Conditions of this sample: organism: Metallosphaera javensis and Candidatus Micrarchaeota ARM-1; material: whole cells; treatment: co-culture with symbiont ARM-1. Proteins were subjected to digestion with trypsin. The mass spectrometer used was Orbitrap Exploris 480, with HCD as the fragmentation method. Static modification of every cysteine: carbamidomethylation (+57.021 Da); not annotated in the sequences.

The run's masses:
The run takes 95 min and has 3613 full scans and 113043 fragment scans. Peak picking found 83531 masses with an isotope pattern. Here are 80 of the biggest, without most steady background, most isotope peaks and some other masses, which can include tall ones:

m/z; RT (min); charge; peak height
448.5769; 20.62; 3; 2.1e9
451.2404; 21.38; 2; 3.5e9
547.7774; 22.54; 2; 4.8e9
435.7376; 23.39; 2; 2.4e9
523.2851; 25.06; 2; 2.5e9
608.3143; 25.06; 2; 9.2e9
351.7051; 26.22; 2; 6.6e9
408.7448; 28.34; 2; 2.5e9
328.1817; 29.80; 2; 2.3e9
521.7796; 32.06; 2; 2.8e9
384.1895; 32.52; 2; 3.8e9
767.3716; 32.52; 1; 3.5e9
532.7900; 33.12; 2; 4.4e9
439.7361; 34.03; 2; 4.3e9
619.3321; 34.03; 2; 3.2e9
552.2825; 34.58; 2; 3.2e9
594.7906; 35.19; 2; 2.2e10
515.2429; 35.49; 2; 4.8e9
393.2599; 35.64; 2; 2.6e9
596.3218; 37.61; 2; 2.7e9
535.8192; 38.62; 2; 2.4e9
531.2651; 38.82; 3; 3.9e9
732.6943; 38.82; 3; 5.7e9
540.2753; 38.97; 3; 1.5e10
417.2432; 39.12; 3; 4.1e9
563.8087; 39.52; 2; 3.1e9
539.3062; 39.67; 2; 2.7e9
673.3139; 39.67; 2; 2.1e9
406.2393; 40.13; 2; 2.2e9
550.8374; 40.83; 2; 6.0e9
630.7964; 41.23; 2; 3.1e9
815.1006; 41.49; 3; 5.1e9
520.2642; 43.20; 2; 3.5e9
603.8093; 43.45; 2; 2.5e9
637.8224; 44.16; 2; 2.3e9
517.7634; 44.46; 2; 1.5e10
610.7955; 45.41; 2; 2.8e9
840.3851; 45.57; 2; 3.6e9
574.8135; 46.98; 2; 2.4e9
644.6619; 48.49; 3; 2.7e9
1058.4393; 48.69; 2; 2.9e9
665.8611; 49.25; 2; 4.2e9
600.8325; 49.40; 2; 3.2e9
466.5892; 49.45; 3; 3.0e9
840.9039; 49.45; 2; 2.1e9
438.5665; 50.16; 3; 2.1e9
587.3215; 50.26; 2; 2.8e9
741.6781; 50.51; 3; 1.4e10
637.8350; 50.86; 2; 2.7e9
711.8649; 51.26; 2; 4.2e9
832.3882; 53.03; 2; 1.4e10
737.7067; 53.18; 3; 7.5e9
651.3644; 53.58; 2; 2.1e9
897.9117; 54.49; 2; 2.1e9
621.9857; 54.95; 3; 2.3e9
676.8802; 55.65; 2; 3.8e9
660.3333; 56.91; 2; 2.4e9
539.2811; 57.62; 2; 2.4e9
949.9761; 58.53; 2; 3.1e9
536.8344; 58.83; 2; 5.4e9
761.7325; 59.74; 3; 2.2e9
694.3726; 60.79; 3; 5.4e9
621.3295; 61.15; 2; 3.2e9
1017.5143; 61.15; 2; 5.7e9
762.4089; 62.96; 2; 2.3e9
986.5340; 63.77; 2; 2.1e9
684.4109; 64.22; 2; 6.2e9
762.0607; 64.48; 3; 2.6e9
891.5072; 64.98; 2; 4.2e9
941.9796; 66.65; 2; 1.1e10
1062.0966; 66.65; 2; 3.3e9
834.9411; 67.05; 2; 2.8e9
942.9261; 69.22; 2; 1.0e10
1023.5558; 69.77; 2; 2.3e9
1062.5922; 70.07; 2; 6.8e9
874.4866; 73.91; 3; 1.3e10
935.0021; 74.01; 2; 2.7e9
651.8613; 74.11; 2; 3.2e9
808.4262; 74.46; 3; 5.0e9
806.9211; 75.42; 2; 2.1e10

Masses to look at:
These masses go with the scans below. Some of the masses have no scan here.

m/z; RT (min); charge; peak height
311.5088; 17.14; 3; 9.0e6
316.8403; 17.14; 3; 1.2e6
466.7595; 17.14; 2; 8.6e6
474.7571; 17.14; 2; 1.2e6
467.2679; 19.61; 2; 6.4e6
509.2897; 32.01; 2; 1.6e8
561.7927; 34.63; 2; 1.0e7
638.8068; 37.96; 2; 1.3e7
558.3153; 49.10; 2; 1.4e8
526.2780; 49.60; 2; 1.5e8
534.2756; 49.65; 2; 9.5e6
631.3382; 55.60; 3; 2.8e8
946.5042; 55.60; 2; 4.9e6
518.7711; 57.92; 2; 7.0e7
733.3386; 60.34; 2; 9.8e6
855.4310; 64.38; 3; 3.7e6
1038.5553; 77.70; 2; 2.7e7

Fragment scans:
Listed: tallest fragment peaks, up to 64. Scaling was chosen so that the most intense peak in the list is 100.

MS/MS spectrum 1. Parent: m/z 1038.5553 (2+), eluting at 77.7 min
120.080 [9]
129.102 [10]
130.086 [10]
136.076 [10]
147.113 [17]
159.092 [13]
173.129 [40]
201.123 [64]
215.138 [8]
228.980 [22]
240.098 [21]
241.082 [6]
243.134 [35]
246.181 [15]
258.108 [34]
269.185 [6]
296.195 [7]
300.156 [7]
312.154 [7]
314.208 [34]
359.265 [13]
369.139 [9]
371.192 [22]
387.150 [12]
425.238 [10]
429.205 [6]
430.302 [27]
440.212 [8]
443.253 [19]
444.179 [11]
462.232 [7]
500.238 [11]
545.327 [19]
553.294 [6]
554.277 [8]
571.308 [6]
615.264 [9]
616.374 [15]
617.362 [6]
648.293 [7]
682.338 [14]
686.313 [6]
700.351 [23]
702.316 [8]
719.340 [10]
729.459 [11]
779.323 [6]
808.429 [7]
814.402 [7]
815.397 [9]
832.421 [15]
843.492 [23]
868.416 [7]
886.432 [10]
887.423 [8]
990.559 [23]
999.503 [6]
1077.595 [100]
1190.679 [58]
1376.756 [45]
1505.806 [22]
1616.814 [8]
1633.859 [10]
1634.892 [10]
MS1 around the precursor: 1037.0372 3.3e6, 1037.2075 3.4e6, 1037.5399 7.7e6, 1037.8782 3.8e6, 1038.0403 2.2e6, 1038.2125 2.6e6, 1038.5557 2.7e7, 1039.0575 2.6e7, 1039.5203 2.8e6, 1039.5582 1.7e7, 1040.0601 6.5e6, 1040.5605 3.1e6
What each peak is:
- 147.113: y1 +K
- 246.181: y2 +V
- 359.265: y3 +L
- 430.302: y4 +A
- 545.327: y5 +D
- 843.492: y8 +NLA
- 990.559: y9 +F
- 1077.595: y10 +S
- 1190.679: y11 +I
- 1376.756: y12 +W
- 1505.806: y13 +E
- 1633.859: y14 +Q
- 201.123: b2 +SL
- 314.208: b3 +L
- 443.253: b4 +E
- 571.308: b5 +Q
- 700.351: b6 +E
- 886.432: b7 +W
- 129.102: y1-H2O
- 130.086: y1-NH3
- 808.429: y14-H2O^2
- 296.195: b3-H2O
- 425.238: b4-H2O
- 553.294: b5-H2O
- 554.277: b5-NH3
- 682.338: b6-H2O
- 868.416: b7-H2O
- 173.129: a2
- 215.138: LE-CO internal
- 240.098: EQ-H2O internal
- 243.134: LE internal
- 258.108: EQ internal
- 300.156: LAD internal
- 369.139: EQE-H2O internal
- 371.192: LEQ internal
- 387.150: EQE internal
- 462.232: ISFN internal
- 500.238: LEQE internal
- 120.080: immonium F
- 159.092: immonium W
Likeliest peptide: SLLEQEWISFNLADALVK (prob. 99%)

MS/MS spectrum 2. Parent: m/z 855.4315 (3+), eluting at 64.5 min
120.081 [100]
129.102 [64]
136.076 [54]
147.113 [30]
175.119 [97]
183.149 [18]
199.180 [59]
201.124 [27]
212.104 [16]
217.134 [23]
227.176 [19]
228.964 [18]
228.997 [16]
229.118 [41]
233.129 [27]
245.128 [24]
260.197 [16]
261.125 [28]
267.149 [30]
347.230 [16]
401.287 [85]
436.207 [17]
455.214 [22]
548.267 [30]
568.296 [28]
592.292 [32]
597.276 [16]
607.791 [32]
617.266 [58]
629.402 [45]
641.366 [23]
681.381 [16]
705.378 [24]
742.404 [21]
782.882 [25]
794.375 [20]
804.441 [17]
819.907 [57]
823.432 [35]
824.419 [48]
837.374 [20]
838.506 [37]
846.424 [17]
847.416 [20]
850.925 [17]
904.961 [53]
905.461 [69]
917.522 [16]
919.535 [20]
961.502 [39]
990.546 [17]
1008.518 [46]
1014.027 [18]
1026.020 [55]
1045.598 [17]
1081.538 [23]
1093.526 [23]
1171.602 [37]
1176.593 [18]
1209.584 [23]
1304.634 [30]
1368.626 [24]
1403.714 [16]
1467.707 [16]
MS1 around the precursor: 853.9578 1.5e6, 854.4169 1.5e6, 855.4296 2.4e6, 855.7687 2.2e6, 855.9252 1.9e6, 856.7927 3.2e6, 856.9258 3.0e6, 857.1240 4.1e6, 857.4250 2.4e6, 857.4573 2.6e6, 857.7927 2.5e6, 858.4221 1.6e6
What each peak is:
- 175.119: y1 +R
- 245.128: y4^2 +EGQ
- 607.791: y10^2
- 819.907: y14^2
- 904.961: y16^2 +VA
- 961.502: y17^2 +L
- 1026.020: y18^2 +E
- 229.118: b2 +LD
- 846.424: y15-H2O^2
- 201.124: a2
- 905.461: y16^2 isotope
Likeliest peptide: LDEGVELVAPLVDVDEEPREGQR (prob. 90%)

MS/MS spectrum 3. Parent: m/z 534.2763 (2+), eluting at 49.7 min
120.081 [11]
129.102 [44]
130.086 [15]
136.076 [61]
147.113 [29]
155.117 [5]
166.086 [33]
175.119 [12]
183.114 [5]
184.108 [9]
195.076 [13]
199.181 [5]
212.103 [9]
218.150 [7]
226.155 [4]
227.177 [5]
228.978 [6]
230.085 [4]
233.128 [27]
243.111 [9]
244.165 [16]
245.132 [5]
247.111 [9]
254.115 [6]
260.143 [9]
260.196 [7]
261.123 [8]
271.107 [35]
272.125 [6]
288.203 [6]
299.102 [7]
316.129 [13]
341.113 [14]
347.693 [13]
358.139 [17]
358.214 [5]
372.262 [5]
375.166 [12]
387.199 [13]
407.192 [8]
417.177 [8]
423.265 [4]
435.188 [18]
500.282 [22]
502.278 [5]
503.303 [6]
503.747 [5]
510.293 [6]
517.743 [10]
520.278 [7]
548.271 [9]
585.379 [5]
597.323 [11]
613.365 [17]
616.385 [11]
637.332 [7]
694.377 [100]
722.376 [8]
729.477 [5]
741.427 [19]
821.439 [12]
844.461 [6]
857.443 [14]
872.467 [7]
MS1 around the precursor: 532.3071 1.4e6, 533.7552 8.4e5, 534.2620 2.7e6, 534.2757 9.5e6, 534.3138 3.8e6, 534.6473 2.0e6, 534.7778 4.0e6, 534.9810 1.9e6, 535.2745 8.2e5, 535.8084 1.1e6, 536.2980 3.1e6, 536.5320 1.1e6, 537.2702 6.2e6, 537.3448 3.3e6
What each peak is:
- 147.113: y1 +K
- 218.150: y2 +A
- 722.376: y6
- 821.439: y7 +V
- 247.111: b2 +VM[+15.9949]
- 129.102: y1-H2O
- 130.086: y1-NH3
- 183.114: b2-CH4SO
- 857.443: b8-CH4SO
- 502.278: p-CH4SO^2
- 120.081: immonium F
Likeliest peptide: VM[+15.9949]VDEFLAK (prob. 90%)
Likely co-fragmented peptide: RTEILQMLLMKPK [z=3] - y2 244.165, y3 372.262, b3 387.199, b4 500.282, y4 503.303, b5 613.365, y5 616.385, b6 741.427, b7 872.467

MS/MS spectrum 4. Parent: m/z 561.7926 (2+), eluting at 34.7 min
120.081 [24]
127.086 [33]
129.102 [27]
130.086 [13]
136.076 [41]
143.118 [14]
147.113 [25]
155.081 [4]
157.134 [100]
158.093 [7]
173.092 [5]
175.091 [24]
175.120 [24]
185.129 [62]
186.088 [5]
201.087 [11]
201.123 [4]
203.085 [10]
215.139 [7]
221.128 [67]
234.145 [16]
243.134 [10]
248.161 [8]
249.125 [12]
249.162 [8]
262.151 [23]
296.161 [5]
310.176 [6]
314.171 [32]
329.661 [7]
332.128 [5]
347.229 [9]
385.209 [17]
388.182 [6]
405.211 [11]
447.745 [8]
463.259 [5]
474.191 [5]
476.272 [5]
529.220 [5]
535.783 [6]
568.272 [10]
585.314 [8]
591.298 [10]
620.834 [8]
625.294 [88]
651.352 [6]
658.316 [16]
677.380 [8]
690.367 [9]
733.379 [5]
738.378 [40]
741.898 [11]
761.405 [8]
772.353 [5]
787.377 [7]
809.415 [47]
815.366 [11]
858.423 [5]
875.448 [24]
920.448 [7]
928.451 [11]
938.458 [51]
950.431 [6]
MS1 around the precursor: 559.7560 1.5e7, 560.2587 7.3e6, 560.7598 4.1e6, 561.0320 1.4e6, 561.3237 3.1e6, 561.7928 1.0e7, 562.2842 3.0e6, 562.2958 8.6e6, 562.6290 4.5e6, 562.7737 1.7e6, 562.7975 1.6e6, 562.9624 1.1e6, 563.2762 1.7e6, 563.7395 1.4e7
What each peak is:
- 175.120: y1 +R
- 405.211: y3 +TE
- 568.272: y4 +Y
- 625.294: y5 +G
- 738.378: y6 +I
- 809.415: y7 +A
- 938.458: y8 +E
- 185.129: b2 +AL
- 314.171: b3 +E
- 385.209: b4 +A
- 158.093: y1-NH3
- 388.182: y3-NH3
- 920.448: y8-H2O
- 296.161: b3-H2O
- 157.134: a2
- 173.092: EA-CO internal
- 201.087: EA internal
- 215.139: LE-CO internal
- 243.134: LE internal
- 136.076: immonium Y
Likeliest peptide: ALEAIGYTER (prob. 99%)

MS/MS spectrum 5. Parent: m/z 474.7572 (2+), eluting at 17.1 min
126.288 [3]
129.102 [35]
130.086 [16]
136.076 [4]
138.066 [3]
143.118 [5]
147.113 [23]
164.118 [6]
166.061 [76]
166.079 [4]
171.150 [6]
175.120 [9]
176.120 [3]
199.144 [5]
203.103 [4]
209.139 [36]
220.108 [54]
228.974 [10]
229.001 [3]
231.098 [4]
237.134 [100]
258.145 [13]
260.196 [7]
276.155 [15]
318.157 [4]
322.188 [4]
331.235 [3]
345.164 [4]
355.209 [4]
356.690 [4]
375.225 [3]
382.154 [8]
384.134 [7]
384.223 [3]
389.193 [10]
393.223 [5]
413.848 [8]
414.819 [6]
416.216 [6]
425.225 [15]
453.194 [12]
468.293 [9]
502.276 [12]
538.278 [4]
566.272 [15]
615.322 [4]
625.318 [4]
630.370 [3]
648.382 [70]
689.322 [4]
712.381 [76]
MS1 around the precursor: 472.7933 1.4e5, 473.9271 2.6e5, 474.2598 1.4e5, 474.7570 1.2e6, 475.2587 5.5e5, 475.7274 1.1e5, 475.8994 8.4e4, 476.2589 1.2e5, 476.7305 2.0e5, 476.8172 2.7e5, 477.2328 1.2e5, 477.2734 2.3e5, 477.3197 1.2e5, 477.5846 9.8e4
What each peak is:
- 147.113: y1 +K
- 260.196: y2 +L
- 331.235: y3 +A
- 468.293: y4 +H
- 615.322: y5 +M[+15.9949]
- 712.381: y6 +P
- 356.690: y6^2
- 425.225: y7^2 +H
- 237.134: b2 +VH
- 689.322: b6
- 345.164: b6^2
- 129.102: y1-H2O
- 130.086: y1-NH3
- 648.382: y6-CH4SO
- 393.223: y7-CH4SO^2
- 625.318: b6-CH4SO
- 209.139: a2
- 322.188: HAL internal
- 382.154: HPM[+15.9949] internal
- 453.194: PM[+15.9949]HA internal
- 566.272: PM[+15.9949]HAL internal
Likeliest peptide: VHPM[+15.9949]HALK (prob. 99%)

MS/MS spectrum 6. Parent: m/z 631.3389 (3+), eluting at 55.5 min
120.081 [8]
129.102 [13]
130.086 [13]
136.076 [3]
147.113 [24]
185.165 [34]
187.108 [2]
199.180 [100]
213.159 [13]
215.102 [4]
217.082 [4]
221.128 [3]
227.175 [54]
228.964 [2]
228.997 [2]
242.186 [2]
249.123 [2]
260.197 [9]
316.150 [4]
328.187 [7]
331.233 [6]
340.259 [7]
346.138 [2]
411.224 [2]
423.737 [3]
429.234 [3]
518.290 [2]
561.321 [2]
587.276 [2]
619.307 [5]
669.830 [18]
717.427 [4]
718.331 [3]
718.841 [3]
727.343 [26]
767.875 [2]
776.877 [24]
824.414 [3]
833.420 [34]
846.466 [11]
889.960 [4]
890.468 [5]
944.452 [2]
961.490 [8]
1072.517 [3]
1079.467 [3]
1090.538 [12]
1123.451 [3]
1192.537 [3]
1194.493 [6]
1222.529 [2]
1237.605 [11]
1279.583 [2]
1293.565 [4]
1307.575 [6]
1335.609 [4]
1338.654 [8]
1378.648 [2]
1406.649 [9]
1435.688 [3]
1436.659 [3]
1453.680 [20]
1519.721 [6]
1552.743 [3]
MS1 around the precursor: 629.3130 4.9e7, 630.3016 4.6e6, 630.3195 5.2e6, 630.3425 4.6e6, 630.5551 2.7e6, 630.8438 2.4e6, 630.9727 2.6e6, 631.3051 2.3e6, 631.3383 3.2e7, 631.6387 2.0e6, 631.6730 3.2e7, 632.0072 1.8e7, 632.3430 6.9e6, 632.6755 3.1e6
What each peak is:
- 147.113: y1 +K
- 260.197: y2 +L
- 331.233: y3 +A
- 561.321: y5 +TE
- 717.427: y6 +R
- 846.466: y7 +E
- 423.737: y7^2
- 961.490: y8 +D
- 1090.538: y9 +E
- 1237.605: y10 +F
- 619.307: y10^2
- 1338.654: y11 +T
- 669.830: y11^2
- 1453.680: y12 +D
- 727.343: y12^2
- 1552.743: y13 +V
- 776.877: y13^2
- 833.420: y14^2 +L
- 889.960: y15^2 +I
- 227.175: b2 +II
- 340.259: b3 +L
- 129.102: y1-H2O
- 130.086: y1-NH3
- 242.186: y2-H2O
- 1072.517: y9-H2O
- 1436.659: y12-NH3
- 718.331: y12-H2O^2
- 767.875: y13-H2O^2
- 824.414: y14-H2O^2
- 199.180: a2
- 185.165: LV-CO internal
- 187.108: VD-CO internal
- 213.159: LV internal
- 215.102: VD internal
- 217.082: DT internal
- 221.128: TF-CO internal
- 249.123: TF internal
- 316.150: VDT internal
- 328.187: LVD internal
- 429.234: LVDT internal
- 120.081: immonium F
- 890.468: y15^2 isotope
Likeliest peptide: IILVDTFEDERTEALK (prob. 99%)

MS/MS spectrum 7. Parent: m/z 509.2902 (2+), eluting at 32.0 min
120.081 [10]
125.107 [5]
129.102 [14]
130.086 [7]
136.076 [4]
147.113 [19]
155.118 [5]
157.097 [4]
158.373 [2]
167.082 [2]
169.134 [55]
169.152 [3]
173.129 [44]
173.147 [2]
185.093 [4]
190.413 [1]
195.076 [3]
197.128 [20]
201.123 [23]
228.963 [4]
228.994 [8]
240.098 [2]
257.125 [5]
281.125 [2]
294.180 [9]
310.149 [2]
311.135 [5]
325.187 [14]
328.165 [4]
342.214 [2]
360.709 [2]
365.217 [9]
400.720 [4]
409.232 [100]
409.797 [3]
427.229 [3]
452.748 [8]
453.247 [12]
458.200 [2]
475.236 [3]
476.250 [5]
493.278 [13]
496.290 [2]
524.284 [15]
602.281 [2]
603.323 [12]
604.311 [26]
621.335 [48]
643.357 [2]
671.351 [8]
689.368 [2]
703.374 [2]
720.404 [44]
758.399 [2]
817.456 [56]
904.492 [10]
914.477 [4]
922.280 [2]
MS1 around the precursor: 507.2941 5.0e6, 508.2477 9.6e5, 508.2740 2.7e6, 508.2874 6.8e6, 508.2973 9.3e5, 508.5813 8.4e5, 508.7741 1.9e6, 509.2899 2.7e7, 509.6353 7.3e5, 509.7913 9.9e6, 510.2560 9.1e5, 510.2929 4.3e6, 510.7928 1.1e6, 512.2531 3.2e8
What each peak is:
- 147.113: y1 +K
- 294.180: y2 +F
- 365.217: y3 +A
- 493.278: y4 +Q
- 621.335: y5 +Q
- 720.404: y6 +V
- 360.709: y6^2
- 817.456: y7 +P
- 409.232: y7^2
- 904.492: y8 +S
- 452.748: y8^2
- 201.123: b2 +LS
- 129.102: y1-H2O
- 130.086: y1-NH3
- 476.250: y4-NH3
- 604.311: y5-NH3
- 703.374: y6-NH3
- 400.720: y7-NH3^2
- 173.129: a2
- 157.097: SP-CO internal
- 167.082: SP-H2O internal
- 169.134: PV-CO internal
- 185.093: SP internal
- 197.128: PV internal
- 257.125: QQ internal
- 325.187: PVQ internal
- 427.229: VQQA internal
- 453.247: PVQQ internal
- 524.284: PVQQA internal
- 671.351: PVQQAF internal
- 120.081: immonium F
Likeliest peptide: LSPVQQAFK (prob. 99%)

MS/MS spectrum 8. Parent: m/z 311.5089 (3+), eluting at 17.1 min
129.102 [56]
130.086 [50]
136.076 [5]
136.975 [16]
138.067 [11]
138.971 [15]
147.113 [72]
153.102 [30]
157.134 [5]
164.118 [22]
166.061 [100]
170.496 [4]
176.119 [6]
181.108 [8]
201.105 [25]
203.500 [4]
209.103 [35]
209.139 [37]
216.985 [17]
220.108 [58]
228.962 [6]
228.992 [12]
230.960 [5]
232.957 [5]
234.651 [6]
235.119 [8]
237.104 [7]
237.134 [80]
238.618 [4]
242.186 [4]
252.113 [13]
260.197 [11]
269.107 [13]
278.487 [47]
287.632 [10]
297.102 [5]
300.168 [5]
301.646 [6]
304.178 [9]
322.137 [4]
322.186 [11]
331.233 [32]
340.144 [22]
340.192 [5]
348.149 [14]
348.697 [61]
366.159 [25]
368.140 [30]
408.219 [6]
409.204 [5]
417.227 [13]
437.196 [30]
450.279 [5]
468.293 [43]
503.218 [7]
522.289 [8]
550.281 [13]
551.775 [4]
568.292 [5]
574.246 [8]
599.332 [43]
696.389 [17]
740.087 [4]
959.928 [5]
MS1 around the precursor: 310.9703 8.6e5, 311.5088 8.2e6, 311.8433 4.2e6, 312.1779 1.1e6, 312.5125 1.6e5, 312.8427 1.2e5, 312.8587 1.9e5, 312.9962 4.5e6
Relative to scan 5, the neutral mass is about 15.99 Da lighter. Shared peaks include that scan's b2, y1, y2, y3 and y4. Shifted by that mass, divided by the ion's charge: that scan's y5 to 599.332, y6 to 696.389, y6^2 to 348.697, y7^2 to 417.227.
What each peak is:
- 147.113: y1 +K
- 260.197: y2 +L
- 331.233: y3 +A
- 468.293: y4 +H
- 234.651: y4^2
- 599.332: y5 +M
- 300.168: y5^2
- 696.389: y6 +P
- 348.697: y6^2
- 417.227: y7^2 +H
- 278.487: y7^3
- 237.134: b2 +VH
- 301.646: b5^2 +PMH
- 129.102: y1-H2O
- 130.086: y1-NH3
- 242.186: y2-H2O
- 450.279: y4-H2O
- 209.139: a2
- 322.186: HAL internal
- 340.144: MHA internal
- 366.159: HPM internal
- 437.196: PMHA internal
- 503.218: HPMH internal
- 550.281: PMHAL internal
Likeliest peptide: VHPMHALK (prob. 99%)

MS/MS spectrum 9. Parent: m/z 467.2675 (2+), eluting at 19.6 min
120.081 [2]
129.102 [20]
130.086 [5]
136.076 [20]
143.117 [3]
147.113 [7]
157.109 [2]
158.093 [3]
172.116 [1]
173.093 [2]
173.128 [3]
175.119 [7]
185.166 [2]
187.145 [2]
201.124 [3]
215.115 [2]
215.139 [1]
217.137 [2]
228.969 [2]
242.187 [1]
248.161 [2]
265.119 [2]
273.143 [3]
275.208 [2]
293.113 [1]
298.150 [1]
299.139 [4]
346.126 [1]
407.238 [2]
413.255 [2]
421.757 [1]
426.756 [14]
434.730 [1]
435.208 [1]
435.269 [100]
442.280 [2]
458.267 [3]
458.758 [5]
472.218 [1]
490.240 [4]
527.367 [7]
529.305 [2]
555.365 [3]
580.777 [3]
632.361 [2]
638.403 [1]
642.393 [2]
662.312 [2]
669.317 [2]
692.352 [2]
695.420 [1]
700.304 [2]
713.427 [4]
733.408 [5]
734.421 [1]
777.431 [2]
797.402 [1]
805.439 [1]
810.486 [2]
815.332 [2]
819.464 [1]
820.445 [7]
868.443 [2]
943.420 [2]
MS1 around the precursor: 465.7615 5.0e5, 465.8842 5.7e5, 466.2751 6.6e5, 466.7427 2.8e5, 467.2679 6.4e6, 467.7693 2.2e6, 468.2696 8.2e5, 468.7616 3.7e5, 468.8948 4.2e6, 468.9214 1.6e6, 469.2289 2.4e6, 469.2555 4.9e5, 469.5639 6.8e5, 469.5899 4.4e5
What each peak is:
- 175.119: y1 +R
- 777.431: y7
- 442.280: b4
- 555.365: b5 +I
- 157.109: y1-H2O
- 158.093: y1-NH3
- 215.115: y2-NH3
- 529.305: y5-CH4SO
- 642.393: y6-CH4SO
- 713.427: y7-CH4SO
- 695.420: b7-CH4SO
- 527.367: a5
- 435.269: p-CH4SO^2
- 458.267: p-H2O^2
- 458.758: p-NH3^2
Likeliest peptide: RALTIM[+15.9949]GR (prob. 90%)

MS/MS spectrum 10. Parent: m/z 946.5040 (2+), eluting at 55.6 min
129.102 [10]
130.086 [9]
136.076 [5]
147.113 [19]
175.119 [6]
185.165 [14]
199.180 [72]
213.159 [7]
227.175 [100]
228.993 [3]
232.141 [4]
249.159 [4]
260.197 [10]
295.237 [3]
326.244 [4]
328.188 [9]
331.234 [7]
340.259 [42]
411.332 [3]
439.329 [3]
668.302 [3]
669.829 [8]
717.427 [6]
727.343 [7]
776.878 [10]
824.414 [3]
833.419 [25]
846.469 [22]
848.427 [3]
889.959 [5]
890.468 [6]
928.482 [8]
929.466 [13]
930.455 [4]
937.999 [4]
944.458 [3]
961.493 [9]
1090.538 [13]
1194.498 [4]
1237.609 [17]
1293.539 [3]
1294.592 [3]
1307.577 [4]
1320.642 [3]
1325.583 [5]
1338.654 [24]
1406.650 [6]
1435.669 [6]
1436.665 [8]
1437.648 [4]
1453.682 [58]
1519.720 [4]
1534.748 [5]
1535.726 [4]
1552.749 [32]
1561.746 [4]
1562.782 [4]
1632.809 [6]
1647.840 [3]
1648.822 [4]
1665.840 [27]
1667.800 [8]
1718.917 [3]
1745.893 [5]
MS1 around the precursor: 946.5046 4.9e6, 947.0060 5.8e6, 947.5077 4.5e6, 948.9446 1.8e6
Same neutral mass as scan 6, at another charge and at about the same time. Shared peaks include scan 6's y11, y11^2, y12, y12^2, y13, y13^2, y14^2 and y15^2.
What each peak is:
- 147.113: y1 +K
- 260.197: y2 +L
- 331.234: y3 +A
- 717.427: y6 +RTE
- 846.469: y7 +E
- 961.493: y8 +D
- 1090.538: y9 +E
- 1237.609: y10 +F
- 1338.654: y11 +T
- 669.829: y11^2
- 1453.682: y12 +D
- 727.343: y12^2
- 1552.749: y13 +V
- 776.878: y13^2
- 1665.840: y14 +L
- 833.419: y14^2
- 889.959: y15^2 +I
- 227.175: b2 +II
- 340.259: b3 +L
- 439.329: b4 +V
- 1632.809: b14
- 1745.893: b15 +L
- 129.102: y1-H2O
- 130.086: y1-NH3
- 1320.642: y11-H2O
- 1435.669: y12-H2O
- 1436.665: y12-NH3
- 1534.748: y13-H2O
- 1535.726: y13-NH3
- 824.414: y14-H2O^2
- 199.180: a2
- 411.332: a4
- 937.999: p-NH3^2
- 185.165: LV-CO internal
- 213.159: LV internal
- 326.244: ILV internal
- 328.188: LVD internal
- 890.468: y15^2 isotope
Likeliest peptide: IILVDTFEDERTEALK (prob. 99%)

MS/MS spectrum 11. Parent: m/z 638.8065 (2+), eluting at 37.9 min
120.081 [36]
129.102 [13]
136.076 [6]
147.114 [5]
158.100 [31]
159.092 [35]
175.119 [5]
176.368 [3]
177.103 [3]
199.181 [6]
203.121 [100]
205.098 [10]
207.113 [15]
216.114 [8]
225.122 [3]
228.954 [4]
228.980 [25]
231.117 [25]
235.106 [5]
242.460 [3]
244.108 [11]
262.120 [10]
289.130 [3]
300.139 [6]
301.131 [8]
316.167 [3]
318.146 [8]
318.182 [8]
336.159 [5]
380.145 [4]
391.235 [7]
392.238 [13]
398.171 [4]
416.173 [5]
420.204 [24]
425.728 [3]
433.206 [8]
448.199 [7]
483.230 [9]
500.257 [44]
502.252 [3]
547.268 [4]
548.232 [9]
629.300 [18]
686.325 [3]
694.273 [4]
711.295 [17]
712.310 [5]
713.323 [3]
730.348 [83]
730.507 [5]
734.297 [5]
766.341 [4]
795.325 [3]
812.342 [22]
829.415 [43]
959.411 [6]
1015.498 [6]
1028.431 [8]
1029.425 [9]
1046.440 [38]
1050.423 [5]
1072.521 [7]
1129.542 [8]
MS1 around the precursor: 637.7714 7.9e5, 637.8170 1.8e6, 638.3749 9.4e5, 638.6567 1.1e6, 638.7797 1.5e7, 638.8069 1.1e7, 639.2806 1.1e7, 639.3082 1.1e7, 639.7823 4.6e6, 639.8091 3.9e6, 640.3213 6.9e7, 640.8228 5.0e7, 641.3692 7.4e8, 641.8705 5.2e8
What each peak is:
- 175.119: y1 +R
- 500.257: y4 +PNN
- 629.300: y5 +E
- 730.348: y6 +T
- 829.415: y7 +V
- 1015.498: y8 +W
- 1072.521: y9 +G
- 1129.542: y10 +G
- 205.098: b2 +FG
- 262.120: b3 +G
- 448.199: b4 +W
- 547.268: b5 +V
- 483.230: y4-NH3
- 713.323: y6-NH3
- 244.108: b3-H2O
- 177.103: a2
- 420.204: a4
- 301.131: GGW internal
- 120.081: immonium F
- 159.092: immonium W
Likeliest peptide: FGGWVTEPNNR (prob. 99%)
Likely co-fragmented peptide: MVSFTYDDNGK [z=2] - y1 147.114, b2 231.117, y4 433.206, y5 548.232, y6 711.295, y7 812.342, y8 959.411, y9 1046.440

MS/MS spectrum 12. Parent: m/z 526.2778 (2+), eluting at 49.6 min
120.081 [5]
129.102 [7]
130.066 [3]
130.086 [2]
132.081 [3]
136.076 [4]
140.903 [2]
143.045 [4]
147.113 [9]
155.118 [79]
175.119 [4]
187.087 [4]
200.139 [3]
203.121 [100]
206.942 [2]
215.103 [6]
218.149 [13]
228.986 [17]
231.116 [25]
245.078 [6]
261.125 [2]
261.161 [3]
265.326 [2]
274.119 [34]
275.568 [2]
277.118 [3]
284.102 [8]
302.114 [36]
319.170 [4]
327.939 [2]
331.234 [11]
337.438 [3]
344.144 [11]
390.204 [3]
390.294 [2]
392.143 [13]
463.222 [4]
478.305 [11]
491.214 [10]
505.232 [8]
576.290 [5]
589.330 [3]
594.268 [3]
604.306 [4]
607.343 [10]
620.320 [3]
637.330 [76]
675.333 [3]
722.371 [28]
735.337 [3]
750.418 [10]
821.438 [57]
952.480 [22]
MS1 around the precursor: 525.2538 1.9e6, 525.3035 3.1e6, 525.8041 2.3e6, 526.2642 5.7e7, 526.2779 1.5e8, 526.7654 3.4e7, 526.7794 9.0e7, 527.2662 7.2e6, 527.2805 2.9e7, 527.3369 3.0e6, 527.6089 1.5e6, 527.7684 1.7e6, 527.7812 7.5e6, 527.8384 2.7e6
Compared with scan 3, the neutral mass is about 16.00 Da lighter. Recurring here: scan 3's y1, y2, y6 and y7. Shifted by that mass: that scan's b2 to 231.116.
What each peak is:
- 147.113: y1 +K
- 218.149: y2 +A
- 331.234: y3 +L
- 478.305: y4 +F
- 607.343: y5 +E
- 722.371: y6 +D
- 821.438: y7 +V
- 952.480: y8 +M
- 231.116: b2 +VM
- 129.102: y1-H2O
- 130.086: y1-NH3
- 200.139: y2-H2O
- 589.330: y5-H2O
- 203.121: a2
- 215.103: VD internal
- 245.078: DE internal
- 261.161: FL internal
- 277.118: EF internal
- 344.144: VDE internal
- 390.204: EFL internal
- 392.143: DEF internal
- 491.214: VDEF internal
- 505.232: DEFL internal
- 120.081: immonium F
Likeliest peptide: VMVDEFLAK (prob. 99%)

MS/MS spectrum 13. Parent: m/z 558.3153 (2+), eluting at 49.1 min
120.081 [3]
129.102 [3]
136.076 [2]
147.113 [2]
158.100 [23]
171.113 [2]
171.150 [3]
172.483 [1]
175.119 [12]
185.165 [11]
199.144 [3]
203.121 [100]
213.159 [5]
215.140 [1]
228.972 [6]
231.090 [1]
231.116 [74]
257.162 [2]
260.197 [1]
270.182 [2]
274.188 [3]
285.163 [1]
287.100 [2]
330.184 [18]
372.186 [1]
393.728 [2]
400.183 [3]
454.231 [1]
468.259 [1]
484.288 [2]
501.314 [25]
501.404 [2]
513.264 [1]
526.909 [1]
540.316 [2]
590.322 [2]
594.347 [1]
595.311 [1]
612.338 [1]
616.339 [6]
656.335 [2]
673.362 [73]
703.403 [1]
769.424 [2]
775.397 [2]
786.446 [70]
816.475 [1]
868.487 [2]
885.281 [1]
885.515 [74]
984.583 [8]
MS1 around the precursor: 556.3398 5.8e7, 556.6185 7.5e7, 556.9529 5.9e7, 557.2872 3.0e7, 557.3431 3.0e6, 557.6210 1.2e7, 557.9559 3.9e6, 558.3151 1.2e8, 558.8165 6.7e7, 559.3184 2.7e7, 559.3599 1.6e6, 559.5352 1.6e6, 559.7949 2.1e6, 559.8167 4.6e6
What each peak is:
- 175.119: y1 +R
- 274.188: y2 +V
- 501.314: y4 +NL
- 616.339: y5 +D
- 673.362: y6 +G
- 786.446: y7 +L
- 393.728: y7^2
- 885.515: y8 +V
- 984.583: y9 +V
- 231.116: b2 +MV
- 330.184: b3 +V
- 257.162: y2-NH3
- 484.288: y4-NH3
- 656.335: y6-NH3
- 769.424: y7-NH3
- 868.487: y8-NH3
- 203.121: a2
- 171.113: LG internal
- 171.150: VV-CO internal
- 185.165: VL-CO internal
- 199.144: VV internal
- 213.159: VL internal
- 270.182: VLG internal
- 287.100: GDN internal
- 400.183: LGDN internal
Likeliest peptide: MVVLGDNLVR (prob. 99%)

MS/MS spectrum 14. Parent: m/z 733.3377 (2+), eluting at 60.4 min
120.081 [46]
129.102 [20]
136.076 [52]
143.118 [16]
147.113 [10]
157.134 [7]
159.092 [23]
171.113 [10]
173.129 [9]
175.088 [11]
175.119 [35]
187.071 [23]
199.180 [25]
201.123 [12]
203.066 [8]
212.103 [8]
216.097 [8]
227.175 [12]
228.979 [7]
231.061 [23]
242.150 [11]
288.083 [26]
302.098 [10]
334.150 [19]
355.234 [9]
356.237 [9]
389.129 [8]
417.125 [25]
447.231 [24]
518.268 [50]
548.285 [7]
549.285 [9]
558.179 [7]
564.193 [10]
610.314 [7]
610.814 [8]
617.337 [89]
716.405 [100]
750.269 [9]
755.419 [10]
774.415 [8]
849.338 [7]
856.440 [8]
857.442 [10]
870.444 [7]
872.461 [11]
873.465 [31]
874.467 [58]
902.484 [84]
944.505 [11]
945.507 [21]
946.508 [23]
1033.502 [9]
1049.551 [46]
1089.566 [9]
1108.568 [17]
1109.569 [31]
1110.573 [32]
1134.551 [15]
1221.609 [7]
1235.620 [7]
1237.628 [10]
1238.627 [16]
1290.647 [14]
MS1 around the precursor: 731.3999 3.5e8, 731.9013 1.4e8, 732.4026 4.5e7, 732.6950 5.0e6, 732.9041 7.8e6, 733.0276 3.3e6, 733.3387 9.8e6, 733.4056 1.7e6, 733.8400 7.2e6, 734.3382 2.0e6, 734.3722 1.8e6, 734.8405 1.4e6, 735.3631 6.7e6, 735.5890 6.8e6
What each peak is:
- 175.119: y1 +R
- 447.231: y4 +GNT
- 518.268: y5 +A
- 617.337: y6 +V
- 716.405: y7 +V
- 902.484: y8 +W
- 1049.551: y9 +F
- 1235.620: y11 +GE
- 231.061: b2 +DD
- 288.083: b3 +G
- 417.125: b4 +E
- 564.193: b5 +F
- 750.269: b6 +W
- 849.338: b7 +V
- 203.066: a2
- 389.129: a4
- 143.118: VA-CO internal
- 171.113: VA internal
- 187.071: GE internal
- 216.097: NT internal
- 302.098: DGE internal
- 120.081: immonium F
- 159.092: immonium W
Likeliest peptide: DDGEFWVVAGNTR (prob. 99%)

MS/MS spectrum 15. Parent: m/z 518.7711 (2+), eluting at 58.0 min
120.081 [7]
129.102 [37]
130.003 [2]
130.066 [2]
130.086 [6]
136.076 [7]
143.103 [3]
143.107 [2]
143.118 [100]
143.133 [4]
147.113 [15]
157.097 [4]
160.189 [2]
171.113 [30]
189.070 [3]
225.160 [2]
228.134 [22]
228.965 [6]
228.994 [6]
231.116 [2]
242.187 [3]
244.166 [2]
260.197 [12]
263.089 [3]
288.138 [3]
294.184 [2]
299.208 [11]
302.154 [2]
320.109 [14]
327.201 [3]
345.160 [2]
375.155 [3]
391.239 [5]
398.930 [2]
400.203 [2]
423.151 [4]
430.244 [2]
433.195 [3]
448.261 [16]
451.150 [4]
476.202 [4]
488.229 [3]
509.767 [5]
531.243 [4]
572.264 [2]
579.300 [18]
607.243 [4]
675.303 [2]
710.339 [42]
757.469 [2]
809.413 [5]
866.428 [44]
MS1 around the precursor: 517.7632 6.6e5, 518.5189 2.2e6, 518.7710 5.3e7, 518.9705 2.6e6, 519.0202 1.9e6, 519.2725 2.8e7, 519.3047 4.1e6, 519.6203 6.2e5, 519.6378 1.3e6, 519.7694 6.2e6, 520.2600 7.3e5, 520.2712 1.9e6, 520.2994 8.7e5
What each peak is:
- 147.113: y1 +K
- 260.197: y2 +L
- 391.239: y3 +M
- 448.261: y4 +G
- 579.300: y5 +M
- 710.339: y6 +M
- 809.413: y7 +V
- 866.428: y8 +G
- 171.113: b2 +GL
- 228.134: b3 +G
- 327.201: b4 +V
- 129.102: y1-H2O
- 130.086: y1-NH3
- 242.187: y2-H2O
- 143.118: a2
- 299.208: a4
- 509.767: p-H2O^2
- 157.097: GV internal
- 189.070: MG internal
- 231.116: VM internal
- 263.089: MM internal
- 288.138: GVM internal
- 302.154: GML internal
- 320.109: MMG internal
- 433.195: MGML internal
- 451.150: MMGM internal
Likeliest peptide: GLGVMMGMLK (prob. 99%)

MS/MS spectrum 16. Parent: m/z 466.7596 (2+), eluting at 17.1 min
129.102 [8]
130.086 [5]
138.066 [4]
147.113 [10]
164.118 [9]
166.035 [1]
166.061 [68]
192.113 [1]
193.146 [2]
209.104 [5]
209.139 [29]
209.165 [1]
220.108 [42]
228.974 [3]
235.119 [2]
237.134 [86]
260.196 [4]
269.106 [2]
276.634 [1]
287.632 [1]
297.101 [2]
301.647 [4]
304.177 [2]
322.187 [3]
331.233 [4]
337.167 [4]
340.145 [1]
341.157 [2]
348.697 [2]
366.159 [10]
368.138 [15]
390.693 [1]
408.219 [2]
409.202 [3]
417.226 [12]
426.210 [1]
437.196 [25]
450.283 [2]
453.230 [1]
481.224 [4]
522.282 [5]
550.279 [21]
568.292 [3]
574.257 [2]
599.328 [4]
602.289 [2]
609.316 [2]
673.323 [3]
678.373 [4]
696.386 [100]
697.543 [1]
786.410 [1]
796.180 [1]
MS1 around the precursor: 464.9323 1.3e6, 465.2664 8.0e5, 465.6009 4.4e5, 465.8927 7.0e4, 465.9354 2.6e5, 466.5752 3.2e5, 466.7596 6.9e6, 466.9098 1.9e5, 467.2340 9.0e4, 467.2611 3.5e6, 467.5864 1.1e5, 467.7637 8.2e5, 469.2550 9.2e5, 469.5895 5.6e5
Same neutral mass as scan 8, at another charge and at about the same time. The peaks in common include scan 8's b5^2, y1, y2, y3, y5, y6, y6^2 and y7^2.
What each peak is:
- 147.113: y1 +K
- 260.196: y2 +L
- 331.233: y3 +A
- 599.328: y5 +MH
- 696.386: y6 +P
- 348.697: y6^2
- 417.226: y7^2 +H
- 237.134: b2 +VH
- 602.289: b5 +PMH
- 301.647: b5^2
- 673.323: b6 +A
- 337.167: b6^2
- 786.410: b7 +L
- 129.102: y1-H2O
- 130.086: y1-NH3
- 450.283: y4-H2O
- 209.139: a2
- 209.104: HA internal
- 235.119: HP internal
- 269.106: MH internal
- 322.187: HAL internal
- 340.145: MHA internal
- 366.159: HPM internal
- 437.196: PMHA internal
- 453.230: MHAL internal
- 550.279: PMHAL internal
Likeliest peptide: VHPMHALK (prob. 98%)

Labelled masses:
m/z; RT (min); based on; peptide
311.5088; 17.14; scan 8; VHPMHALK
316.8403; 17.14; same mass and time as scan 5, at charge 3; VHPM[+15.9949]HALK
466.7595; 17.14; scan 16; VHPMHALK
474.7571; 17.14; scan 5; VHPM[+15.9949]HALK
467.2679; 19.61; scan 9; RALTIM[+15.9949]GR
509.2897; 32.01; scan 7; LSPVQQAFK
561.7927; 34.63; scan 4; ALEAIGYTER
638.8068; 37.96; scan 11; FGGWVTEPNNR
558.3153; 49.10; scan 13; MVVLGDNLVR
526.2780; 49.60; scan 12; VMVDEFLAK
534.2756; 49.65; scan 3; VM[+15.9949]VDEFLAK
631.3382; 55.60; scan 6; IILVDTFEDERTEALK
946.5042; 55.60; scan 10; IILVDTFEDERTEALK
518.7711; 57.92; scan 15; GLGVMMGMLK
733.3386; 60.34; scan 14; DDGEFWVVAGNTR
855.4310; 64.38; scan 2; LDEGVELVAPLVDVDEEPREGQR
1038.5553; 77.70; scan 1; SLLEQEWISFNLADALVK